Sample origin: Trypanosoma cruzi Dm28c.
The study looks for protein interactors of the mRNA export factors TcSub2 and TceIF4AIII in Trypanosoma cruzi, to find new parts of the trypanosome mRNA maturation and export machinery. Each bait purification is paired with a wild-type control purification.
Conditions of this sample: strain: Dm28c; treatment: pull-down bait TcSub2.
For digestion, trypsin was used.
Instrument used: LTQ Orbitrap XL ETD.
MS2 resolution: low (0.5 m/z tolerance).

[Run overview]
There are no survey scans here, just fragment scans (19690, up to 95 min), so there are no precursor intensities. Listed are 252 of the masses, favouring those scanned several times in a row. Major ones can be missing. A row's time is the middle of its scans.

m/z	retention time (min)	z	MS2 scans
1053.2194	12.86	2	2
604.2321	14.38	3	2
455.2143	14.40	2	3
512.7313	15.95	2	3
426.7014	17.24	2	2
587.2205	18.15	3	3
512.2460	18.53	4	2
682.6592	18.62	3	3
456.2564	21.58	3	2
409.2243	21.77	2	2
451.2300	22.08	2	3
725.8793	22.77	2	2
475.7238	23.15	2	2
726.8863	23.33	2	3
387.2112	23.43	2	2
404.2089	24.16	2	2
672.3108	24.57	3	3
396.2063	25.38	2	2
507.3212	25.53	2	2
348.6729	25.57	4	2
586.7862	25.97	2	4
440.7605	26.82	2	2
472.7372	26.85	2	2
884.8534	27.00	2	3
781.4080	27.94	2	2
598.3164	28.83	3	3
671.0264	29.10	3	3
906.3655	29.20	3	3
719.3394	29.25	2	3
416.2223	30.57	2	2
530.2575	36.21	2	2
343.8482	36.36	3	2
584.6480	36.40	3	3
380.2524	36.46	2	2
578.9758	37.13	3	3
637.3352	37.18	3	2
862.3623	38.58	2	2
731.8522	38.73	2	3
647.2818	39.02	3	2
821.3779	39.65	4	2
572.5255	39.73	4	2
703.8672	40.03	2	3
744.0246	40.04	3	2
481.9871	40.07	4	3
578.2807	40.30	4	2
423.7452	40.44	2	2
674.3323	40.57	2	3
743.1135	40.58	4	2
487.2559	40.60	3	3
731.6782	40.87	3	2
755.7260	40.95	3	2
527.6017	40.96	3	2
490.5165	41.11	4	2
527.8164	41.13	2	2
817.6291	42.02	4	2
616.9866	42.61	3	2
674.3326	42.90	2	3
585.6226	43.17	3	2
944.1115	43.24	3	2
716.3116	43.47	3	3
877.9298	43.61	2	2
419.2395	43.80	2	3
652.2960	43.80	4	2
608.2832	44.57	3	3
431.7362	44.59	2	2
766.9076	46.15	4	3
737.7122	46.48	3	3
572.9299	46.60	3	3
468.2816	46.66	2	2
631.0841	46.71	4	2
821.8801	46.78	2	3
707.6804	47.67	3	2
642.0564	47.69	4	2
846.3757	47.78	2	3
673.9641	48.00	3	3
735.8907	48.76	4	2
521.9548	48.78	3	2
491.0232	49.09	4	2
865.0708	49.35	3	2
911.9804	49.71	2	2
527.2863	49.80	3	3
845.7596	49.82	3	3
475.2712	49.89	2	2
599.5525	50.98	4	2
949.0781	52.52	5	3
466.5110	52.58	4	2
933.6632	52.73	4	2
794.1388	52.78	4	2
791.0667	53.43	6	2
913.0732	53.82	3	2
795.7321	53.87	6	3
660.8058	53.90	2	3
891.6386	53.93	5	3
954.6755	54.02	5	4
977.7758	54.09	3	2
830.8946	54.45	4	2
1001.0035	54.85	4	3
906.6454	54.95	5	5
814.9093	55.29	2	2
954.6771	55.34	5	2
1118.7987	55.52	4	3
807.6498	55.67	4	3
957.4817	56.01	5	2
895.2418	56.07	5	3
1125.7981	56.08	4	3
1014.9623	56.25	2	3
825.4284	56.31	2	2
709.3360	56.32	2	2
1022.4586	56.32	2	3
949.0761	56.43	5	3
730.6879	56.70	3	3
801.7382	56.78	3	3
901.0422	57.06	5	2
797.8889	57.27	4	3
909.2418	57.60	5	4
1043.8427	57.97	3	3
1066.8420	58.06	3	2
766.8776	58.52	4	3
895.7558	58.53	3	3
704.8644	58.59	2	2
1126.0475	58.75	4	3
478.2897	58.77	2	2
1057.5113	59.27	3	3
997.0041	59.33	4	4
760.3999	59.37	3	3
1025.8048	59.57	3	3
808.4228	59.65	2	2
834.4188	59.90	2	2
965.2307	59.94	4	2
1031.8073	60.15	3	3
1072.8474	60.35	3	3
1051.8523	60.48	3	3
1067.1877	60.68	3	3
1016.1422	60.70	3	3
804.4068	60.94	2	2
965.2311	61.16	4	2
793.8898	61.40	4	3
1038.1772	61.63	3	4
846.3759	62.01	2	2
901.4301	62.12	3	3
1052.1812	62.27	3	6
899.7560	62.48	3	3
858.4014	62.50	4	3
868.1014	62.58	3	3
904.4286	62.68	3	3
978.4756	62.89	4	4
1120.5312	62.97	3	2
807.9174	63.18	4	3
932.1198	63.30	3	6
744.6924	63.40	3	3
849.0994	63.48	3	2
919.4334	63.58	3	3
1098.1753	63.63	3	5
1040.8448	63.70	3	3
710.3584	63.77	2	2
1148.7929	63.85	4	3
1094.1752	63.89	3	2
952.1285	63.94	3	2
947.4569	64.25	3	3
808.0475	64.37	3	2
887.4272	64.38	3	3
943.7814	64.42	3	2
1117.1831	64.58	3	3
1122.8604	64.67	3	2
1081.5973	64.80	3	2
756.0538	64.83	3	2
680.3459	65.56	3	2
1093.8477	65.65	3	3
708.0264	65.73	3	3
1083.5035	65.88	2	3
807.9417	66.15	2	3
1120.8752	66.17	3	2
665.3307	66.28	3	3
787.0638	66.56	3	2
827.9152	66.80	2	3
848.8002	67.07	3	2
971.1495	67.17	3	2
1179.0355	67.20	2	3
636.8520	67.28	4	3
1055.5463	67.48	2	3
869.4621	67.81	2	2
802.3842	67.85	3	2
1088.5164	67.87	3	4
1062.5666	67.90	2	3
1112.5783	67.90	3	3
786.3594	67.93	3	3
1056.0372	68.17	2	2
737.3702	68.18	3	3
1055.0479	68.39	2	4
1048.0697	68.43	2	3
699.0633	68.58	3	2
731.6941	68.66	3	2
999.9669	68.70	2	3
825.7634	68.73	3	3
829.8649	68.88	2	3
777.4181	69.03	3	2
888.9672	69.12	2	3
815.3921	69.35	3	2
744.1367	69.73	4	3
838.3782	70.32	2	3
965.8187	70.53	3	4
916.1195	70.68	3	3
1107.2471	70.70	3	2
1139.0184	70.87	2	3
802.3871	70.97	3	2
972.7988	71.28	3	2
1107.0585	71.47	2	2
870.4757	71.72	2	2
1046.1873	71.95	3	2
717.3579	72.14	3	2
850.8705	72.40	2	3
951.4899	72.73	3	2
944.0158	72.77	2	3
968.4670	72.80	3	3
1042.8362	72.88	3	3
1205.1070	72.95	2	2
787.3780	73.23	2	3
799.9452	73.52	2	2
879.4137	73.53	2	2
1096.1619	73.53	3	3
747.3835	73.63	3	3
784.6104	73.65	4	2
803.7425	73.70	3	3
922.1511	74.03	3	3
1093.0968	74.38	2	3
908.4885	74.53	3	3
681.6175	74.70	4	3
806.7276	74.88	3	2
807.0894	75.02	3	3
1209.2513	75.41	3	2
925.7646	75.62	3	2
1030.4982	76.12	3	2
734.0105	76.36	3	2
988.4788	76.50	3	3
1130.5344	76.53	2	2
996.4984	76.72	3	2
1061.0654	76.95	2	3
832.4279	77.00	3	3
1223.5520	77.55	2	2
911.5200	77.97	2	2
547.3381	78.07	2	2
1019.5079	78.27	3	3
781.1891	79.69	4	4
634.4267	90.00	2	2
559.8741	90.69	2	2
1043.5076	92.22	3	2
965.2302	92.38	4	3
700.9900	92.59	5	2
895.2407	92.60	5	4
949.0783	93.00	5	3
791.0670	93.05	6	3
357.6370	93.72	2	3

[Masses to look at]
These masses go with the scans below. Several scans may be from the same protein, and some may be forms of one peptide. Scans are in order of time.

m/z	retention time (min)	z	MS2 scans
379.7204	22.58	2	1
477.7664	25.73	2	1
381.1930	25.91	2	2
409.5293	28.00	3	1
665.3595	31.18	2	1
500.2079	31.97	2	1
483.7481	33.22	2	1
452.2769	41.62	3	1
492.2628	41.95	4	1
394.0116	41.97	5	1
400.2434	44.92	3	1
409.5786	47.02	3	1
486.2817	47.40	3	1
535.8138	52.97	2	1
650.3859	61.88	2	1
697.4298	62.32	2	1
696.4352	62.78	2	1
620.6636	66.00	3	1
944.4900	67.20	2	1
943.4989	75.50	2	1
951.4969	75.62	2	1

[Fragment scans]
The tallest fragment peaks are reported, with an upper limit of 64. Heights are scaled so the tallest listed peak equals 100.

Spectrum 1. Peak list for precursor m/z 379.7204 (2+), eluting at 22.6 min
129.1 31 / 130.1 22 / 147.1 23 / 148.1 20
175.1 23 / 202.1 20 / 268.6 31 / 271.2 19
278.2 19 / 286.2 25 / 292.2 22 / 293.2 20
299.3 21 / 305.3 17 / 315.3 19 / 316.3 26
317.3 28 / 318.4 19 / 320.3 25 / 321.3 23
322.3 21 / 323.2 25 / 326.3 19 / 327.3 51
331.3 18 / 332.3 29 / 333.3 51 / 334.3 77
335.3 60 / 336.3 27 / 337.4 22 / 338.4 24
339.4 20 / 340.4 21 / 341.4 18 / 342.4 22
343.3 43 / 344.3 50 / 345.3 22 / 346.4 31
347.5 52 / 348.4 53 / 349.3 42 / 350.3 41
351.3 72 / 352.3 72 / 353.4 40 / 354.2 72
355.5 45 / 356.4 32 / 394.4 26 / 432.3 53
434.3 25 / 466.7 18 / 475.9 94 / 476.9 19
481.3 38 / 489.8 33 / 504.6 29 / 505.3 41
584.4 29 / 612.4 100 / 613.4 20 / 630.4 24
Putative peptide: GLRPGMK
How sure: fair, 75%
Identified fragments: 147.1 = y(1); 278.2 = y(2); 299.3 = a(3); 327.3 = b(3); 351.3 = y(6) 2+; 432.3 = y(4); 481.3 = b(5); 612.4 = b(6); 613.4 = b(6) isotope

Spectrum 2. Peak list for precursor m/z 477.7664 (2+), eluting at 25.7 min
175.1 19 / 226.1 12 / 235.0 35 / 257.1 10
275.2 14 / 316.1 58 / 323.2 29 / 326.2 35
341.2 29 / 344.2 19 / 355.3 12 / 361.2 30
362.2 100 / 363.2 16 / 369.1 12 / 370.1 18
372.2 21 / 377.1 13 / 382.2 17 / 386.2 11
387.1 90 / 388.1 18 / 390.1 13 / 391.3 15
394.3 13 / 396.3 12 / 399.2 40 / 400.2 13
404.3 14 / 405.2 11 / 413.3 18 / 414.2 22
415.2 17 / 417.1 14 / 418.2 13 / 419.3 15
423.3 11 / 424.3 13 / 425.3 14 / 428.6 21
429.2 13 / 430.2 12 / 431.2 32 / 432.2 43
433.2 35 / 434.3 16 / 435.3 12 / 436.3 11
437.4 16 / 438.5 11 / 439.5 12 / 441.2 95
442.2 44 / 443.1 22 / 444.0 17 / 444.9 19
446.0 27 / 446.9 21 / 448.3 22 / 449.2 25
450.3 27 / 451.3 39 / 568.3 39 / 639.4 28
Putative peptide: [+42.0106]-SDAAVPPKK
How sure: firm, 99%
Identified fragments: 275.2 = y(2); 316.1 = b(3); 369.1 = b(4)-H2O; 372.2 = y(3); 387.1 = b(4); 388.1 = b(4) isotope; 568.3 = y(5); 639.4 = y(6)

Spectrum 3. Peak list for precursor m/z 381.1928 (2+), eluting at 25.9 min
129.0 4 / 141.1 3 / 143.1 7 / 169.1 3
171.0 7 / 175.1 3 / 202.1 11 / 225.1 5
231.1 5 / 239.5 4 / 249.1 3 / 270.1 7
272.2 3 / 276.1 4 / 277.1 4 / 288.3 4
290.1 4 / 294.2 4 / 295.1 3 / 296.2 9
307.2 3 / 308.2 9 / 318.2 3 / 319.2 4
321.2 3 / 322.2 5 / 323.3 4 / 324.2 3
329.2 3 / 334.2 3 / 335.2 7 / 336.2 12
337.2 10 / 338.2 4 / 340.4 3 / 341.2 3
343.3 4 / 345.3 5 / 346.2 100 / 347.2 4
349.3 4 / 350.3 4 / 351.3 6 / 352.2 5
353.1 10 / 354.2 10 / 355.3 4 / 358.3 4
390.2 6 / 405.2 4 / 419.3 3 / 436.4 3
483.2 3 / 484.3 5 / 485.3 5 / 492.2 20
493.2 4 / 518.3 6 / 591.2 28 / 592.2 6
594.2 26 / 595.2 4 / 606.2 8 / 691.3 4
Putative peptide: GIVSDDR
How sure: firm, 99%
Identified fragments: 143.1 = a(2); 171.0 = b(2); 175.1 = y(1); 270.1 = b(3); 290.1 = y(2); 296.2 = y(5) 2+; 353.1 = y(6) 2+; 405.2 = y(3); 492.2 = y(4); 493.2 = y(4) isotope; 591.2 = y(5); 592.2 = y(5) isotope

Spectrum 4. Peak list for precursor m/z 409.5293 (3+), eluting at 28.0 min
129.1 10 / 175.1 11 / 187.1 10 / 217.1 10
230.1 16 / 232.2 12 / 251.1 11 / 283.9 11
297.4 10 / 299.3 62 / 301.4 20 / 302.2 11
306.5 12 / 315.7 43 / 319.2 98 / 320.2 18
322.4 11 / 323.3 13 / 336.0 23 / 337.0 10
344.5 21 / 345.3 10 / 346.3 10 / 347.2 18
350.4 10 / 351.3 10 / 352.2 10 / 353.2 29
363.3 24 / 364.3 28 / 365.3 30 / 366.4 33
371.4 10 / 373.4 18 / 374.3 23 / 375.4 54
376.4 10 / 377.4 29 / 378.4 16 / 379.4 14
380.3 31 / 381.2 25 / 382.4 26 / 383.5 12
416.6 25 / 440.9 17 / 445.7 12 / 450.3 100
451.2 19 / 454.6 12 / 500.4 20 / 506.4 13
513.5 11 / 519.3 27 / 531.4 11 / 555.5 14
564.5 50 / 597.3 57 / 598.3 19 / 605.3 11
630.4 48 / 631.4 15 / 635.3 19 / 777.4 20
Putative peptide: VKSEGEFMGDK
How sure: firm, 99%
Identified fragments: 251.1 = b(5) 2+; 299.3 = y(5) 2+; 315.7 = b(6) 2+; 319.2 = y(3); 380.3 = b(7)-H2O 2+; 450.3 = y(4); 451.2 = y(4) isotope; 500.4 = y(9) 2+; 564.5 = y(10) 2+; 597.3 = y(5); 598.3 = y(5) isotope; 630.4 = b(6); 631.4 = b(6) isotope; 777.4 = b(7)

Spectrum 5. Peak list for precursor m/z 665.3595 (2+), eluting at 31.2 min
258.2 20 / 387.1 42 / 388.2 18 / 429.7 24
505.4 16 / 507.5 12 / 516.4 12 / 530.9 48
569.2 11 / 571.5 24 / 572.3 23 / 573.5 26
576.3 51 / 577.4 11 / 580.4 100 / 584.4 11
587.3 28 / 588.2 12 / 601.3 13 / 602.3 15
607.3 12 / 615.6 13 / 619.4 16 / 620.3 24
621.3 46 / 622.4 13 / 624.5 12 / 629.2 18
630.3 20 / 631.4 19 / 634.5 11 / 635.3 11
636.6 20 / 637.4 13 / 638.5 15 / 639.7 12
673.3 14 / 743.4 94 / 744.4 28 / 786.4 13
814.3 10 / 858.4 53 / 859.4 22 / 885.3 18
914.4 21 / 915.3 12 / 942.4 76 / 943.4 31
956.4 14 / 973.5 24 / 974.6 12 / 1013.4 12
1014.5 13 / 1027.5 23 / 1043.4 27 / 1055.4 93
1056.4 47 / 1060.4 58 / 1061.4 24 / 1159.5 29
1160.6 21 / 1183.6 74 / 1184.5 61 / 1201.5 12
Against scan 3, the neutral mass is about 568.33 Da heavier. Shifted by that mass: scan 3's y(1) to 743.4 (y(6) here), y(2) to 858.4 (y(7) here), y(3) to 973.5 (y(8) here), y(4) to 1060.4 (y(9) here), y(5) to 1159.5 (y(10) here).
Putative peptide: GIVSDDRAQLQK
How sure: firm, 99%
Identified fragments: 388.2 = y(3); 429.7 = y(7) 2+; 516.4 = y(4); 530.9 = y(9) 2+; 569.2 = b(6)-H2O or y(5)-H2O; 580.4 = y(10) 2+; 587.3 = y(5); 588.2 = y(5) isotope; 743.4 = y(6); 744.4 = y(6) isotope; 814.3 = b(8); 858.4 = y(7); 859.4 = y(7) isotope; 914.4 = a(9); 942.4 = b(9); 943.4 = b(9) isotope; 956.4 = y(8)-NH3; 973.5 = y(8); 974.6 = y(8) isotope; 1027.5 = a(10); 1043.4 = y(9)-NH3; 1055.4 = b(10); 1056.4 = b(10) isotope; 1060.4 = y(9); 1061.4 = y(9) isotope; 1159.5 = y(10); 1160.6 = y(10) isotope; 1183.6 = b(11); 1184.5 = b(11) isotope

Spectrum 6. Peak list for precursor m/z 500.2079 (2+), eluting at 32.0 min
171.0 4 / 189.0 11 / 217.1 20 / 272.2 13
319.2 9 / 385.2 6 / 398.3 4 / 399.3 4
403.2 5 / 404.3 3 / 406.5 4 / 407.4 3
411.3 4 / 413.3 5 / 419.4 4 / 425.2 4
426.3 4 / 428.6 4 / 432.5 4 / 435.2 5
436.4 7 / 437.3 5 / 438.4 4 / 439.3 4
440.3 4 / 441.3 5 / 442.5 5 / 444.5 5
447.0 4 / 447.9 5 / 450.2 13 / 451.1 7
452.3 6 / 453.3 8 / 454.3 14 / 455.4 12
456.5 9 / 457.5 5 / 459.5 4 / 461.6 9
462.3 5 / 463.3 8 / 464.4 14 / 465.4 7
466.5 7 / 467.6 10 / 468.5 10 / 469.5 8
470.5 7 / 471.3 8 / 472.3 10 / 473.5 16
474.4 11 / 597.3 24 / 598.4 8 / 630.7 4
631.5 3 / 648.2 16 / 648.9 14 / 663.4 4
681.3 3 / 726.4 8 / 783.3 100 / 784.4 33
Against scan 4, this peptide measures about 227.16 Da lighter. Shared peaks include scan 4's y(3), y(4) and y(5). Shifted by that mass: that scan's b(6) to 403.2 (b(4) here).
Putative peptide: SEGEFMGDK
How sure: firm, 99%
Identified fragments: 189.0 = a(2); 217.1 = b(2); 319.2 = y(3); 385.2 = b(4)-H2O; 403.2 = b(4); 450.2 = y(4); 597.3 = y(5); 598.4 = y(5) isotope; 681.3 = b(6); 726.4 = y(6); 783.3 = y(7); 784.4 = y(7) isotope

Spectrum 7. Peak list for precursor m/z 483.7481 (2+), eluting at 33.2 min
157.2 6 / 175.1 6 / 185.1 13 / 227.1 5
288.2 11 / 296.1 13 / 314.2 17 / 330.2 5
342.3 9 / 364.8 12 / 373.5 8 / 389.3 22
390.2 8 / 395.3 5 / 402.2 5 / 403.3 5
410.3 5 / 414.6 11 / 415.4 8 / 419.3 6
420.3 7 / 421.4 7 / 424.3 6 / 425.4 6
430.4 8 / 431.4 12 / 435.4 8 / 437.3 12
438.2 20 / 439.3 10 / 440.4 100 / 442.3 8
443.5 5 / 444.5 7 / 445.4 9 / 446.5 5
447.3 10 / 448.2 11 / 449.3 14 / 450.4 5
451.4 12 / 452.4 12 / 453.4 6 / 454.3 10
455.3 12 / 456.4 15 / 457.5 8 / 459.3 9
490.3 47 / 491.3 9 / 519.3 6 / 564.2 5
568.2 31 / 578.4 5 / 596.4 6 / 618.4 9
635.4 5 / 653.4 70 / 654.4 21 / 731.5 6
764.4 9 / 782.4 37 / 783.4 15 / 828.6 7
Putative peptide: SPEYTTLR
How sure: firm, 99%
Identified fragments: 175.1 = y(1); 185.1 = b(2); 288.2 = y(2); 296.1 = b(3)-H2O; 314.2 = b(3); 389.3 = y(3); 390.2 = y(3) isotope; 440.4 = y(7) 2+; 459.3 = b(4)-H2O; 490.3 = y(4); 491.3 = y(4) isotope; 578.4 = b(5); 635.4 = y(5)-H2O; 653.4 = y(5); 654.4 = y(5) isotope; 764.4 = y(6)-H2O or a(7); 782.4 = y(6); 783.4 = y(6) isotope

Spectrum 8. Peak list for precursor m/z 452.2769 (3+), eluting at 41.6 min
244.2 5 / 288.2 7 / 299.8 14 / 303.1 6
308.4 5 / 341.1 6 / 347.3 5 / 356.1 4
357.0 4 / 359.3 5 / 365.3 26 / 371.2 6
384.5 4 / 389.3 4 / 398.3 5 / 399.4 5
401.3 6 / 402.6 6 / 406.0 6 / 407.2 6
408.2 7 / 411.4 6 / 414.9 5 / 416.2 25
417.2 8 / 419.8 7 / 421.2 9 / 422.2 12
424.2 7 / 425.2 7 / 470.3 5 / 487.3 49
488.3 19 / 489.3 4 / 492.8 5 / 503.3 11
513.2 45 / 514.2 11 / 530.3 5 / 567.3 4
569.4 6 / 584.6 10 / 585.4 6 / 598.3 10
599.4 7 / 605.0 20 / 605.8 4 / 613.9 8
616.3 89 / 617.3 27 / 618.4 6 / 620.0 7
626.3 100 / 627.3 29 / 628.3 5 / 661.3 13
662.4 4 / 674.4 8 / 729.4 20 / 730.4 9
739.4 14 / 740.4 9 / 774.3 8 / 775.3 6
Putative peptide: RVDAALIEAIRK
How sure: firm, 99%
Identified fragments: 303.1 = y(2); 365.3 = y(6) 2+; 371.2 = b(3); 398.3 = y(3)-H2O; 416.2 = y(3); 417.2 = y(3) isotope; 422.2 = y(7) 2+; 424.2 = b(4)-H2O; 487.3 = y(4); 488.3 = y(4) isotope; 492.8 = y(9) 2+; 513.2 = b(5); 514.2 = b(5) isotope; 598.3 = y(5)-H2O; 605.0 = b(11) 2+; 616.3 = y(5); 617.3 = y(5) isotope; 626.3 = b(6); 627.3 = b(6) isotope; 729.4 = y(6); 730.4 = y(6) isotope; 739.4 = b(7)

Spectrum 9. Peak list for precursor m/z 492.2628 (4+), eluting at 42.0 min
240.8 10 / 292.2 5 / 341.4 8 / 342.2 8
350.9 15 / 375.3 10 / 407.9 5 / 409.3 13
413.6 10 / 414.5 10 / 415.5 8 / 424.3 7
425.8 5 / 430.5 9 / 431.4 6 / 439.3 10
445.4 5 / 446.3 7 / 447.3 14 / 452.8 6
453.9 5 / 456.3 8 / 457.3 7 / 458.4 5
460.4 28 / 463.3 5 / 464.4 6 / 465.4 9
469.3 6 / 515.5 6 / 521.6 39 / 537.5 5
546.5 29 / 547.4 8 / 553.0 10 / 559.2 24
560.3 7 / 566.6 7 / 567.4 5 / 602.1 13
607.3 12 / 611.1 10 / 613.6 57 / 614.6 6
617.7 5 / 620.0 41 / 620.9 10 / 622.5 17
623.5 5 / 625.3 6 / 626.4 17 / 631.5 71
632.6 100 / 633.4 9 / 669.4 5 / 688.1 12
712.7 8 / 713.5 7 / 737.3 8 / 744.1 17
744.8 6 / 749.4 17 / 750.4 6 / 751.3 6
Putative peptide: AGYLHSVFTIKPGDAPHR
How sure: firm, 99%
Identified fragments: 240.8 = y(4) 2+; 292.2 = b(3); 375.3 = y(7) 2+; 409.3 = y(3); 439.3 = y(8) 2+ or b(12) 3+; 521.6 = y(14) 3+; 546.5 = y(10) 2+; 559.2 = y(15) 3+; 613.6 = y(16) 3+; 620.0 = y(11) 2+; 632.6 = y(17) 3+; 669.4 = y(12) 2+; 744.1 = b(14) 2+; 749.4 = y(7); 750.4 = y(7) isotope

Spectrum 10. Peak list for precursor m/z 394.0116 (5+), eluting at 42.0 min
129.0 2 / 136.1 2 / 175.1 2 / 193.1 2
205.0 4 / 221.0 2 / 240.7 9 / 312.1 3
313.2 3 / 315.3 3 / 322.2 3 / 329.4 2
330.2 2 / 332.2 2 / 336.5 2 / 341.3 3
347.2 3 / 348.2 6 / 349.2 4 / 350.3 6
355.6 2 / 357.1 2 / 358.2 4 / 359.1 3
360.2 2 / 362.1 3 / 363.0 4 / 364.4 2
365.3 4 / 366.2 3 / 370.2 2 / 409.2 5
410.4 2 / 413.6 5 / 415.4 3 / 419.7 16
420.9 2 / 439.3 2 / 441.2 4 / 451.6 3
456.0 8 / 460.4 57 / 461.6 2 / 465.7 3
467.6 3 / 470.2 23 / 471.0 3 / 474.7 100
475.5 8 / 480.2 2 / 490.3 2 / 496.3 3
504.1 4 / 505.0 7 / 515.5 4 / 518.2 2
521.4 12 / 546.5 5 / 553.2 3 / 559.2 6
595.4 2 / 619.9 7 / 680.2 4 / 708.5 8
Same neutral mass as scan 9, at another charge and at about the same time. Shared peaks include that scan's y(3), y(4) 2+ and y(14) 3+.
Putative peptide: AGYLHSVFTIKPGDAPHR
How sure: firm, 99%
Identified fragments: 129.0 = b(2); 240.7 = y(4) 2+; 312.1 = y(2); 409.2 = y(3); 521.4 = y(14) 3+; 595.4 = y(5)

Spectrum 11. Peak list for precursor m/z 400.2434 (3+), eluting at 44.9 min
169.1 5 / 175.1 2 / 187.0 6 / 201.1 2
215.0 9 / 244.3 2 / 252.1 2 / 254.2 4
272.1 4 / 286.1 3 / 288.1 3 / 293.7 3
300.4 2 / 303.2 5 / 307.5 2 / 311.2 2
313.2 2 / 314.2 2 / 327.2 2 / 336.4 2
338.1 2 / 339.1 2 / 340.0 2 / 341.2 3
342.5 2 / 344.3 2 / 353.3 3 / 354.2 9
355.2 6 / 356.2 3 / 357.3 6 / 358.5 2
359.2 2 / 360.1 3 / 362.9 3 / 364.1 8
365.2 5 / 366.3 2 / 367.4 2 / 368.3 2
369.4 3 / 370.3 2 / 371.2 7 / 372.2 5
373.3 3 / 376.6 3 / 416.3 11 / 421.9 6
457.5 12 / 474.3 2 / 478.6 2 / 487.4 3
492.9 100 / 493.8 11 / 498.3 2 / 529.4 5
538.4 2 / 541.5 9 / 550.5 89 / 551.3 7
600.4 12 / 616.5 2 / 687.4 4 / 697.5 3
Against scan 8, the neutral mass is about 156.10 Da lighter. Recurring here: scan 8's y(2), y(3), y(4) and y(9) 2+. Shifted by that mass: that scan's b(3) to 215.0 (b(2) here).
Putative peptide: VDAALIEAIRK
How sure: firm, 99%
Identified fragments: 187.0 = a(2); 215.0 = b(2); 286.1 = b(3); 303.2 = y(2); 339.1 = b(4)-H2O; 416.3 = y(3); 457.5 = y(8) 2+; 487.4 = y(4); 492.9 = y(9) 2+; 541.5 = y(10)-H2O 2+; 550.5 = y(10) 2+

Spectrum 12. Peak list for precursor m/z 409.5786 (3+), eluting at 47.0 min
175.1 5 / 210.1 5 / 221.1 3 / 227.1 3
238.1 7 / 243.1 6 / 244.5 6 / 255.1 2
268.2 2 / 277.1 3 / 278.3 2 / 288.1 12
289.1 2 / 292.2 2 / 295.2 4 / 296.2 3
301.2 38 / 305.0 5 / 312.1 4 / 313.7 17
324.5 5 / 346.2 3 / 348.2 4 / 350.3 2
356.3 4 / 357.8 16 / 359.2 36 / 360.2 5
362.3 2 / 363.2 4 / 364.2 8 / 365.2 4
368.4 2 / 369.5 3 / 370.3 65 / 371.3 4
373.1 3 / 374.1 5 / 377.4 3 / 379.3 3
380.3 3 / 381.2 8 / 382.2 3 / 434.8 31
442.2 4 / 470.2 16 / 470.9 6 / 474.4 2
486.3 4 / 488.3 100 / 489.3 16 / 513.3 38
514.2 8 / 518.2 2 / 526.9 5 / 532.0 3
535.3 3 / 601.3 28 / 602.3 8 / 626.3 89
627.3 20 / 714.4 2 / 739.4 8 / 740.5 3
Against scan 8, this peptide measures about 128.09 Da lighter. Shared peaks include scan 8's b(5), b(6) and b(7). Shifted by that mass: scan 8's y(2) to 175.1 (y(1) here), y(3) to 288.1 (y(2) here), y(4) to 359.2 (y(3) here), y(5) to 488.3 (y(4) here), y(6) to 601.3 (y(5) here).
Putative peptide: RVDAALIEAIR
How sure: firm, 99%
Identified fragments: 175.1 = y(1); 238.1 = b(2)-H2O; 288.1 = y(2); 301.2 = y(5) 2+; 313.7 = b(6) 2+; 357.8 = y(6) 2+; 359.2 = y(3); 360.2 = y(3) isotope; 370.3 = b(7) 2+; 434.8 = b(8) 2+; 442.2 = b(4); 470.2 = b(9) 2+ or y(4)-H2O; 486.3 = y(9) 2+; 488.3 = y(4); 489.3 = y(4) isotope; 513.3 = b(5); 514.2 = b(5) isotope; 601.3 = y(5); 602.3 = y(5) isotope; 626.3 = b(6); 627.3 = b(6) isotope; 714.4 = y(6); 739.4 = b(7); 740.5 = b(7) isotope

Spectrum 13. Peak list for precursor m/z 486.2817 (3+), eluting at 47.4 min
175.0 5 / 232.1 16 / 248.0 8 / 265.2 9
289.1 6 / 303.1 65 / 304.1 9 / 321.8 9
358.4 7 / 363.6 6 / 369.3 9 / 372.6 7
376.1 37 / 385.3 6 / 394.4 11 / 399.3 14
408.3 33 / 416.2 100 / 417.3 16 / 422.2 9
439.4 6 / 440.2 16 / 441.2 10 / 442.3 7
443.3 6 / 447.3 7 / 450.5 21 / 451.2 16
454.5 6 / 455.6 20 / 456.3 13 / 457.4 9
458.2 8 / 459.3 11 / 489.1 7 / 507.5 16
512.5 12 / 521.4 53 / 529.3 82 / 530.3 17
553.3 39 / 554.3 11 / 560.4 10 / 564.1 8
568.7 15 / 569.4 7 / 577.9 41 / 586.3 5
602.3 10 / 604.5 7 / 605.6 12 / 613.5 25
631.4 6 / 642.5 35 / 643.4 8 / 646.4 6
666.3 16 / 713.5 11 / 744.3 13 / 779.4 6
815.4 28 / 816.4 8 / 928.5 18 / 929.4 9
Putative peptide: SC[+57.0215]KPGTIAIILAGR
How sure: firm, 99%
Identified fragments: 175.0 = y(1); 232.1 = y(2); 248.0 = b(2); 265.2 = y(5) 2+; 303.1 = y(3); 321.8 = y(6) 2+; 376.1 = b(3); 408.3 = b(8) 2+; 416.2 = y(4); 417.3 = y(4) isotope; 521.4 = b(10) 2+; 529.3 = y(5); 530.3 = y(5) isotope; 577.9 = b(11) 2+; 604.5 = b(12)-H2O 2+; 605.6 = y(12) 2+; 613.5 = b(12) 2+; 631.4 = b(6); 642.5 = y(6); 643.4 = y(6) isotope; 713.5 = y(7); 744.3 = b(7); 815.4 = b(8); 816.4 = b(8) isotope; 928.5 = b(9); 929.4 = b(9) isotope

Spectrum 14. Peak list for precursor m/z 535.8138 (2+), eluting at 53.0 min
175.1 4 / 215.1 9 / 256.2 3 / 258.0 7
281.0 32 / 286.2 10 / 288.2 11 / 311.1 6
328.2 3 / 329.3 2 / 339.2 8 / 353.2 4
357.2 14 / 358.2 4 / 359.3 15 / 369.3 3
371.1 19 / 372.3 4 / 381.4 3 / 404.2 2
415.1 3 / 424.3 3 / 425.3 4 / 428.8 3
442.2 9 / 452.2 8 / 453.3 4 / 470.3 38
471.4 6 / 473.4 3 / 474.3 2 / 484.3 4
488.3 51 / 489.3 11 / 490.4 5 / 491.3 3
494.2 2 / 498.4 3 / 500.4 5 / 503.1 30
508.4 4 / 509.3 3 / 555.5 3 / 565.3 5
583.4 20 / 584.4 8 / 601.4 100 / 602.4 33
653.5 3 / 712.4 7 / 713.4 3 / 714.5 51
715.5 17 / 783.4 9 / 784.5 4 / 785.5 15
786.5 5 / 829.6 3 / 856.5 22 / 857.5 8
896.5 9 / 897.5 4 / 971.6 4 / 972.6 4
Against scan 11, this peptide measures about 128.10 Da lighter. Recurring here: that scan's b(2) and b(3). Shifted by that mass, divided by the ion's charge: scan 11's y(2) to 175.1 (y(1) here), y(3) to 288.2 (y(2) here), y(4) to 359.3 (y(3) here), y(9) 2+ to 428.8 (y(8) 2+ here).
Putative peptide: VDAALIEAIR
How sure: firm, 99%
Identified fragments: 175.1 = y(1); 215.1 = b(2); 286.2 = b(3); 288.2 = y(2); 339.2 = b(4)-H2O; 357.2 = b(4); 358.2 = b(4) isotope; 359.3 = y(3); 428.8 = y(8) 2+; 452.2 = b(5)-H2O; 470.3 = b(5); 471.4 = b(5) isotope; 488.3 = y(4); 489.3 = y(4) isotope; 565.3 = b(6)-H2O; 583.4 = b(6); 601.4 = y(5); 602.4 = y(5) isotope; 712.4 = b(7); 713.4 = b(7) isotope; 714.5 = y(6); 715.5 = y(6) isotope; 783.4 = b(8); 784.5 = b(8) isotope; 785.5 = y(7); 786.5 = y(7) isotope; 856.5 = y(8); 857.5 = y(8) isotope; 896.5 = b(9); 897.5 = b(9) isotope; 971.6 = y(9)

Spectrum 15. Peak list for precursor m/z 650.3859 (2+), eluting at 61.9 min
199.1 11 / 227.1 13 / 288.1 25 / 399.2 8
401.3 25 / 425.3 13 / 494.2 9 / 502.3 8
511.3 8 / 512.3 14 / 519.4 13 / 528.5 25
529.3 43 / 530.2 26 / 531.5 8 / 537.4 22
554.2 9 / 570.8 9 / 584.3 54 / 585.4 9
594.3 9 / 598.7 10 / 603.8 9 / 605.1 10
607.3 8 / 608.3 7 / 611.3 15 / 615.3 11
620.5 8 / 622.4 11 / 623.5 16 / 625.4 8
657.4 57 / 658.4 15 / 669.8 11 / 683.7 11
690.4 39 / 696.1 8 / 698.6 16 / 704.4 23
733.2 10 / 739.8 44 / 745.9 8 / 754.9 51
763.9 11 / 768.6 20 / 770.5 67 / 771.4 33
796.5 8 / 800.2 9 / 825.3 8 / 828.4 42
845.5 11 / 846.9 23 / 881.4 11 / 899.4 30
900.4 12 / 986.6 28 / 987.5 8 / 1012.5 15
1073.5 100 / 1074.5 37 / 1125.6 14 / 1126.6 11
Putative peptide: LLSSELQQLLR
How sure: firm, 99%
Identified fragments: 199.1 = a(2); 227.1 = b(2); 288.1 = y(2); 401.3 = b(4) or y(3); 502.3 = a(5); 511.3 = y(4)-H2O; 512.3 = y(4)-NH3 or b(5)-H2O; 529.3 = y(4); 537.4 = y(9) 2+; 615.3 = a(6); 625.4 = b(6)-H2O; 657.4 = y(5); 658.4 = y(5) isotope; 770.5 = y(6); 881.4 = b(8)-H2O; 899.4 = b(8) or y(7); 986.6 = y(8); 987.5 = y(8) isotope; 1012.5 = b(9); 1073.5 = y(9); 1074.5 = y(9) isotope; 1125.6 = b(10); 1126.6 = b(10) isotope

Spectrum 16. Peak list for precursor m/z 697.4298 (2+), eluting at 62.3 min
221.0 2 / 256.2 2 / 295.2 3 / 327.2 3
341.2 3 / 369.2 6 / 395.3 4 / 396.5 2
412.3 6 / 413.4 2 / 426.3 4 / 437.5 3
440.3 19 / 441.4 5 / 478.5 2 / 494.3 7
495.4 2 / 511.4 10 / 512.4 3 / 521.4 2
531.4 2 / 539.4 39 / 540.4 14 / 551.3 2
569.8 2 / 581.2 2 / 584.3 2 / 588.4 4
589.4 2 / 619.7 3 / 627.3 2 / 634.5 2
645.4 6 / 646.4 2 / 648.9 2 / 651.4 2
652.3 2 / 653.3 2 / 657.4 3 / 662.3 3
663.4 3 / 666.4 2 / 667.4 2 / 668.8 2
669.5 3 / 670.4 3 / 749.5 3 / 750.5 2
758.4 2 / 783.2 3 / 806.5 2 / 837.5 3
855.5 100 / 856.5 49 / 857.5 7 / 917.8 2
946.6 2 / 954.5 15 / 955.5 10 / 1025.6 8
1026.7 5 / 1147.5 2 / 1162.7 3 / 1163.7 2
Putative peptide: GVVLAVPLGGSLVGR
How sure: firm, 99%
Identified fragments: 256.2 = b(3); 341.2 = a(4); 369.2 = b(4); 412.3 = a(5); 426.3 = y(4)-H2O; 440.3 = b(5); 441.4 = b(5) isotope; 511.4 = a(6); 521.4 = b(6)-H2O; 539.4 = b(6); 540.4 = b(6) isotope; 588.4 = y(6); 589.4 = y(6) isotope; 645.4 = y(7); 646.4 = y(7) isotope; 749.5 = b(8); 806.5 = b(9); 837.5 = y(9)-H2O; 855.5 = y(9); 856.5 = y(9) isotope; 954.5 = y(10); 955.5 = y(10) isotope; 1025.6 = y(11); 1026.7 = y(11) isotope; 1162.7 = b(13); 1163.7 = b(13) isotope

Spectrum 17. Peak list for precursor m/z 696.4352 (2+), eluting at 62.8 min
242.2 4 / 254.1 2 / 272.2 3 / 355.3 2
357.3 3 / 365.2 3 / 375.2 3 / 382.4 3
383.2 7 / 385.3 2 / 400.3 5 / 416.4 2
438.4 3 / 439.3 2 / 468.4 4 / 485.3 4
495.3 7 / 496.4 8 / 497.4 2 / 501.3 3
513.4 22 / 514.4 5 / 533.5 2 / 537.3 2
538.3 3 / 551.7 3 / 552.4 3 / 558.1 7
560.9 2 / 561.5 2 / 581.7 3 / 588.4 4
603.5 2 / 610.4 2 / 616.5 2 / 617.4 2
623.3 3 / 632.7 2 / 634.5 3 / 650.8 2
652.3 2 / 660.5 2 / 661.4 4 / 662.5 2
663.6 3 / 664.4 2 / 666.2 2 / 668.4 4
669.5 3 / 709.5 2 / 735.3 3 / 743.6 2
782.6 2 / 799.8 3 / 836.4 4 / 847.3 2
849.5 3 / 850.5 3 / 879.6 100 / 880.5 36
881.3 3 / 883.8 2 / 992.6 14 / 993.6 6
Putative peptide: SALQLPVPAVGLVK
How sure: firm, 99%
Identified fragments: 272.2 = b(3); 383.2 = b(4)-NH3; 400.3 = b(4); 416.4 = y(4); 485.3 = a(5); 495.3 = b(5)-H2O; 496.4 = b(5)-NH3; 513.4 = b(5); 514.4 = b(5) isotope; 610.4 = b(6); 709.5 = b(7); 782.6 = y(8); 879.6 = y(9); 880.5 = y(9) isotope; 992.6 = y(10); 993.6 = y(10) isotope

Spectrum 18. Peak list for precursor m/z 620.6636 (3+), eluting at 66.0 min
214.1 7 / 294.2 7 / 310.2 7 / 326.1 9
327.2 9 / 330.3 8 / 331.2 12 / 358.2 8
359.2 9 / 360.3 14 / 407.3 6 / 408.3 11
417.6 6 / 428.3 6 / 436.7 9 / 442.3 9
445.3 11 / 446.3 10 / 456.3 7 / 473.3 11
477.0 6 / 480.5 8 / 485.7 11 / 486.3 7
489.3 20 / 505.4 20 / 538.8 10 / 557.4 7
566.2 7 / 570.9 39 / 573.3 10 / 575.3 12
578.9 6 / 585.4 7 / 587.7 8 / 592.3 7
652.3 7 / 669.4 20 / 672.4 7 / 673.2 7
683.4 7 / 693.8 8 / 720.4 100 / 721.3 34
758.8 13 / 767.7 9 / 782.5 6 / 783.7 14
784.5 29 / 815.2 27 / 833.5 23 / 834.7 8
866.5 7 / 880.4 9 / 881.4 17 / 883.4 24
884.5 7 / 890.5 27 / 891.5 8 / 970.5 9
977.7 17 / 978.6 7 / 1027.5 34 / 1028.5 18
Putative peptide: VNIENVDVSGITPDIFK
How sure: firm, 99%
Identified fragments: 214.1 = b(2); 294.2 = y(2); 327.2 = b(3); 407.3 = y(3); 442.3 = b(8) 2+; 456.3 = b(4); 485.7 = b(9) 2+; 489.3 = y(9) 2+; 538.8 = y(10) 2+; 570.9 = b(11) 2+; 652.3 = b(6)-NH3; 669.4 = b(6); 720.4 = y(6); 721.3 = y(6) isotope; 767.7 = y(14) 2+; 784.5 = b(7); 833.5 = y(7); 866.5 = b(8)-NH3; 881.4 = y(16) 2+; 883.4 = b(8); 884.5 = b(8) isotope; 890.5 = y(8); 891.5 = y(8) isotope; 970.5 = b(9); 977.7 = y(9); 978.6 = y(9) isotope; 1027.5 = b(10); 1028.5 = b(10) isotope

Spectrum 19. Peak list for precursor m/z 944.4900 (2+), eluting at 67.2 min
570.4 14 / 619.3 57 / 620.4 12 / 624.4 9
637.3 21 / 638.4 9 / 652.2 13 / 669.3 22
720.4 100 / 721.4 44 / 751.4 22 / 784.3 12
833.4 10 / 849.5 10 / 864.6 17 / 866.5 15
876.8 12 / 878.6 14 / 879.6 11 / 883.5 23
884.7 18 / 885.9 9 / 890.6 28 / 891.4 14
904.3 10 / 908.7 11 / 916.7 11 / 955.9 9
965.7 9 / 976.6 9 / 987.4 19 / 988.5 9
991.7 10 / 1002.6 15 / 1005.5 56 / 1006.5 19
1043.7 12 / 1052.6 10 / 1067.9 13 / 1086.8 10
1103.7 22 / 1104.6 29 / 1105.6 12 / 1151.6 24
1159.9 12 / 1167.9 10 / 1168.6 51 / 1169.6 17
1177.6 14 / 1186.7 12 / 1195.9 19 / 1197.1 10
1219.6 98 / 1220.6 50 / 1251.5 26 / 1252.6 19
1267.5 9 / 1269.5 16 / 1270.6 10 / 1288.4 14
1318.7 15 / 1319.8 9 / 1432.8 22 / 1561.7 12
Compared with scan 18, this peptide measures about 28.00 Da heavier. Recurring here: scan 18's b(6), b(7), b(8), y(6), y(7) and y(8). Moved by the same mass: scan 18's y(9) to 1005.5.
Putative peptide: VNIENVDVS[+27.9949]GITPDIFK
How sure: good, 90%
Identified fragments: 570.4 = b(5); 619.3 = y(5); 620.4 = y(5) isotope; 669.3 = b(6); 720.4 = y(6); 721.4 = y(6) isotope; 784.3 = b(7); 833.4 = y(7); 866.5 = b(8)-NH3; 883.5 = b(8); 890.6 = y(8); 891.4 = y(8) isotope; 1005.5 = y(9); 1006.5 = y(9) isotope; 1104.6 = y(10); 1105.6 = y(10) isotope; 1151.6 = b(11)-NH3; 1168.6 = b(11); 1169.6 = b(11) isotope; 1219.6 = y(11); 1220.6 = y(11) isotope; 1318.7 = y(12); 1319.8 = y(12) isotope; 1432.8 = y(13); 1561.7 = y(14)

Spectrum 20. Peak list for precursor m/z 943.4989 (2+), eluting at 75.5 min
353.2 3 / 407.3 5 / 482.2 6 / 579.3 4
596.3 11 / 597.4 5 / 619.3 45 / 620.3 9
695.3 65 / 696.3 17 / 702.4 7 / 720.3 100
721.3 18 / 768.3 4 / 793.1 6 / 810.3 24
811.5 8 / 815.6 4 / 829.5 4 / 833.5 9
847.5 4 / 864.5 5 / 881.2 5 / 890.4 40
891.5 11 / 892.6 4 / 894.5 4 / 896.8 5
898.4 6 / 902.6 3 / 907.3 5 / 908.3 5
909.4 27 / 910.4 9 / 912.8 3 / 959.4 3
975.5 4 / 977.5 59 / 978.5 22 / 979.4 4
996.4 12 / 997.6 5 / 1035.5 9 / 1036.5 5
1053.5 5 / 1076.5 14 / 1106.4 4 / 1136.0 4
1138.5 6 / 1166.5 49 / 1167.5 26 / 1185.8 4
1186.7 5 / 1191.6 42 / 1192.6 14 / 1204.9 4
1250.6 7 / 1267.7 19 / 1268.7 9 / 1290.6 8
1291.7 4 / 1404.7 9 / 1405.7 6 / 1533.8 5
Relative to scan 18, the neutral mass is about 26.01 Da heavier. The peaks in common include scan 18's y(3), y(6), y(7), y(8) and y(9). Moved by the same mass: scan 18's b(3) to 353.2, b(4) to 482.2, b(6) to 695.3, b(7) to 810.3, b(8) to 909.4.
Putative peptide: [+26.0157]-VNIENVDVSGITPDIFK
How sure: good, 85%
Identified fragments: 353.2 = b(3); 407.3 = y(3); 482.2 = b(4); 579.3 = b(5)-NH3; 596.3 = b(5); 597.4 = b(5) isotope; 619.3 = y(5); 620.3 = y(5) isotope; 695.3 = b(6); 696.3 = b(6) isotope; 702.4 = y(6)-H2O; 720.3 = y(6); 721.3 = y(6) isotope; 810.3 = b(7); 811.5 = b(7) isotope; 833.5 = y(7); 890.4 = y(8); 891.5 = y(8) isotope; 909.4 = b(8); 910.4 = b(8) isotope; 977.5 = y(9); 996.4 = b(9); 997.6 = b(9) isotope; 1035.5 = b(10)-H2O; 1053.5 = b(10); 1076.5 = y(10); 1166.5 = b(11); 1167.5 = b(11) isotope; 1191.6 = y(11); 1192.6 = y(11) isotope; 1250.6 = b(12)-NH3; 1267.7 = b(12); 1268.7 = b(12) isotope; 1290.6 = y(12); 1291.7 = y(12) isotope; 1404.7 = y(13); 1405.7 = y(13) isotope; 1533.8 = y(14)

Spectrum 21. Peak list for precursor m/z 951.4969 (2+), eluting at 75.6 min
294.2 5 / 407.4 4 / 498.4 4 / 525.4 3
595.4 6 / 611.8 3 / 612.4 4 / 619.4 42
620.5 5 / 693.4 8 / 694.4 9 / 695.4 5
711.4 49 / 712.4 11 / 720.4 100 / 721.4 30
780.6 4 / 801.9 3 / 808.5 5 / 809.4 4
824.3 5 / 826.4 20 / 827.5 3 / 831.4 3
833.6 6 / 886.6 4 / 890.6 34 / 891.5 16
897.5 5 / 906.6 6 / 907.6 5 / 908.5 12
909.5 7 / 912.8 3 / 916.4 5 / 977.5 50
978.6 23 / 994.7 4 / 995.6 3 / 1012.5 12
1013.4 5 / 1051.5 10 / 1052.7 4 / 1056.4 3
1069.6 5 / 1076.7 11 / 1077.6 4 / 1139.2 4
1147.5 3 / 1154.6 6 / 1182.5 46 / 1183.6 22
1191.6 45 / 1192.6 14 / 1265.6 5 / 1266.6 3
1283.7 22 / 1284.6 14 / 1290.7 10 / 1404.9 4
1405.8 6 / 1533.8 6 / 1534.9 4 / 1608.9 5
Against scan 18, this peptide measures about 42.01 Da heavier. Shared peaks include that scan's y(2), y(3), y(6), y(7), y(8) and y(9). Moved by the same mass: that scan's b(4) to 498.4, b(6) to 711.4, b(7) to 826.4, b(9) to 1012.5, b(10) to 1069.6.
Putative peptide: [+42.0106]-VNIENVDVSGITPDIFK
How sure: fair, 65%
Identified fragments: 294.2 = y(2); 407.4 = y(3); 498.4 = b(4); 595.4 = b(5)-NH3; 612.4 = b(5); 619.4 = y(5); 620.5 = y(5) isotope; 693.4 = b(6)-H2O; 694.4 = b(6)-NH3; 695.4 = b(6)-NH3 isotope; 711.4 = b(6); 712.4 = b(6) isotope; 720.4 = y(6); 721.4 = y(6) isotope; 808.5 = b(7)-H2O; 826.4 = b(7); 827.5 = b(7) isotope; 833.6 = y(7); 890.6 = y(8); 891.5 = y(8) isotope; 897.5 = a(8); 908.5 = b(8)-NH3; 909.5 = b(8)-NH3 isotope; 977.5 = y(9); 978.6 = y(9) isotope; 1012.5 = b(9); 1013.4 = b(9) isotope; 1051.5 = b(10)-H2O; 1069.6 = b(10); 1076.7 = y(10); 1077.6 = y(10) isotope; 1154.6 = a(11); 1182.5 = b(11); 1183.6 = b(11) isotope; 1191.6 = y(11); 1192.6 = y(11) isotope; 1265.6 = b(12)-H2O; 1283.7 = b(12); 1284.6 = b(12) isotope; 1290.7 = y(12); 1404.9 = y(13); 1533.8 = y(14); 1534.9 = y(14) isotope; 1608.9 = b(15)

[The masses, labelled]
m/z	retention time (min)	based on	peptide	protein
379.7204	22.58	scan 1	GLRPGMK (uncertain)	HIT-type domain-containing protein (A0A2V2XQW3), if the peptide is right
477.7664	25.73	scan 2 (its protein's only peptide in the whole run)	[+42.0106]-SDAAVPPKK	Histone H1.M6.2 (P40274) (rests on one peptide)
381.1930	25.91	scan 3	GIVSDDR	Putative 60S ribosomal protein L6 (A0A2V2V043)
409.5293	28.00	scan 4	VKSEGEFMGDK	Putative 60S ribosomal protein L6 (A0A2V2V043)
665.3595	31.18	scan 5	GIVSDDRAQLQK	Putative 60S ribosomal protein L6 (A0A2V2V043)
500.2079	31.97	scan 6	SEGEFMGDK	Putative 60S ribosomal protein L6 (A0A2V2V043)
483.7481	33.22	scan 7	SPEYTTLR	Putative 60S ribosomal protein L6 (A0A2V2V043)
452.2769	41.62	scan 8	RVDAALIEAIRK	Putative 60S ribosomal protein L6 (A0A2V2V043)
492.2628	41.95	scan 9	AGYLHSVFTIKPGDAPHR	Putative 60S ribosomal protein L6 (A0A2V2V043)
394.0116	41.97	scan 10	AGYLHSVFTIKPGDAPHR	Putative 60S ribosomal protein L6 (A0A2V2V043)
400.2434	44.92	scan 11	VDAALIEAIRK	Putative 60S ribosomal protein L6 (A0A2V2V043)
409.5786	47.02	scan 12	RVDAALIEAIR	Putative 60S ribosomal protein L6 (A0A2V2V043)
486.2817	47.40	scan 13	SC[+57.0215]KPGTIAIILAGR	Putative 60S ribosomal protein L6 (A0A2V2V043)
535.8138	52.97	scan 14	VDAALIEAIR	Putative 60S ribosomal protein L6 (A0A2V2V043)
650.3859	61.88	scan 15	LLSSELQQLLR	HIT-type domain-containing protein (A0A2V2XQW3)
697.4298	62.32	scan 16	GVVLAVPLGGSLVGR	Uncharacterized protein (V5BH81)
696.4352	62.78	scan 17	SALQLPVPAVGLVK	Uncharacterized protein (V5BH81)
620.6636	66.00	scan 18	VNIENVDVSGITPDIFK	Putative 60S ribosomal protein L6 (A0A2V2V043)
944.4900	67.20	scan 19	VNIENVDVS[+27.9949]GITPDIFK	Putative 60S ribosomal protein L6 (A0A2V2V043)
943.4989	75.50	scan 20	[+26.0157]-VNIENVDVSGITPDIFK	Putative 60S ribosomal protein L6 (A0A2V2V043)
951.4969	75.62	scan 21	[+42.0106]-VNIENVDVSGITPDIFK (uncertain)	Putative 60S ribosomal protein L6 (A0A2V2V043), if the peptide is right

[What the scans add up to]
- Scans 3, 4, 5, 6, 7, 8, 9, 10, 11, 12, 13, 14, 18, 19 and 20: 12 peptides of Putative 60S ribosomal protein L6 (C4B63_246g6, A0A2V2V043). These scans cover residues 21-28, 30-43, 89-105, 113-123, 142-165 and 173-190 of its 193 residues. Scan 21 may belong here too.
- Scans 16 and 17: 2 peptides of Uncharacterized protein (TCDM_04319, V5BH81). These scans cover residues 362-376 and 426-439 of its 662 residues.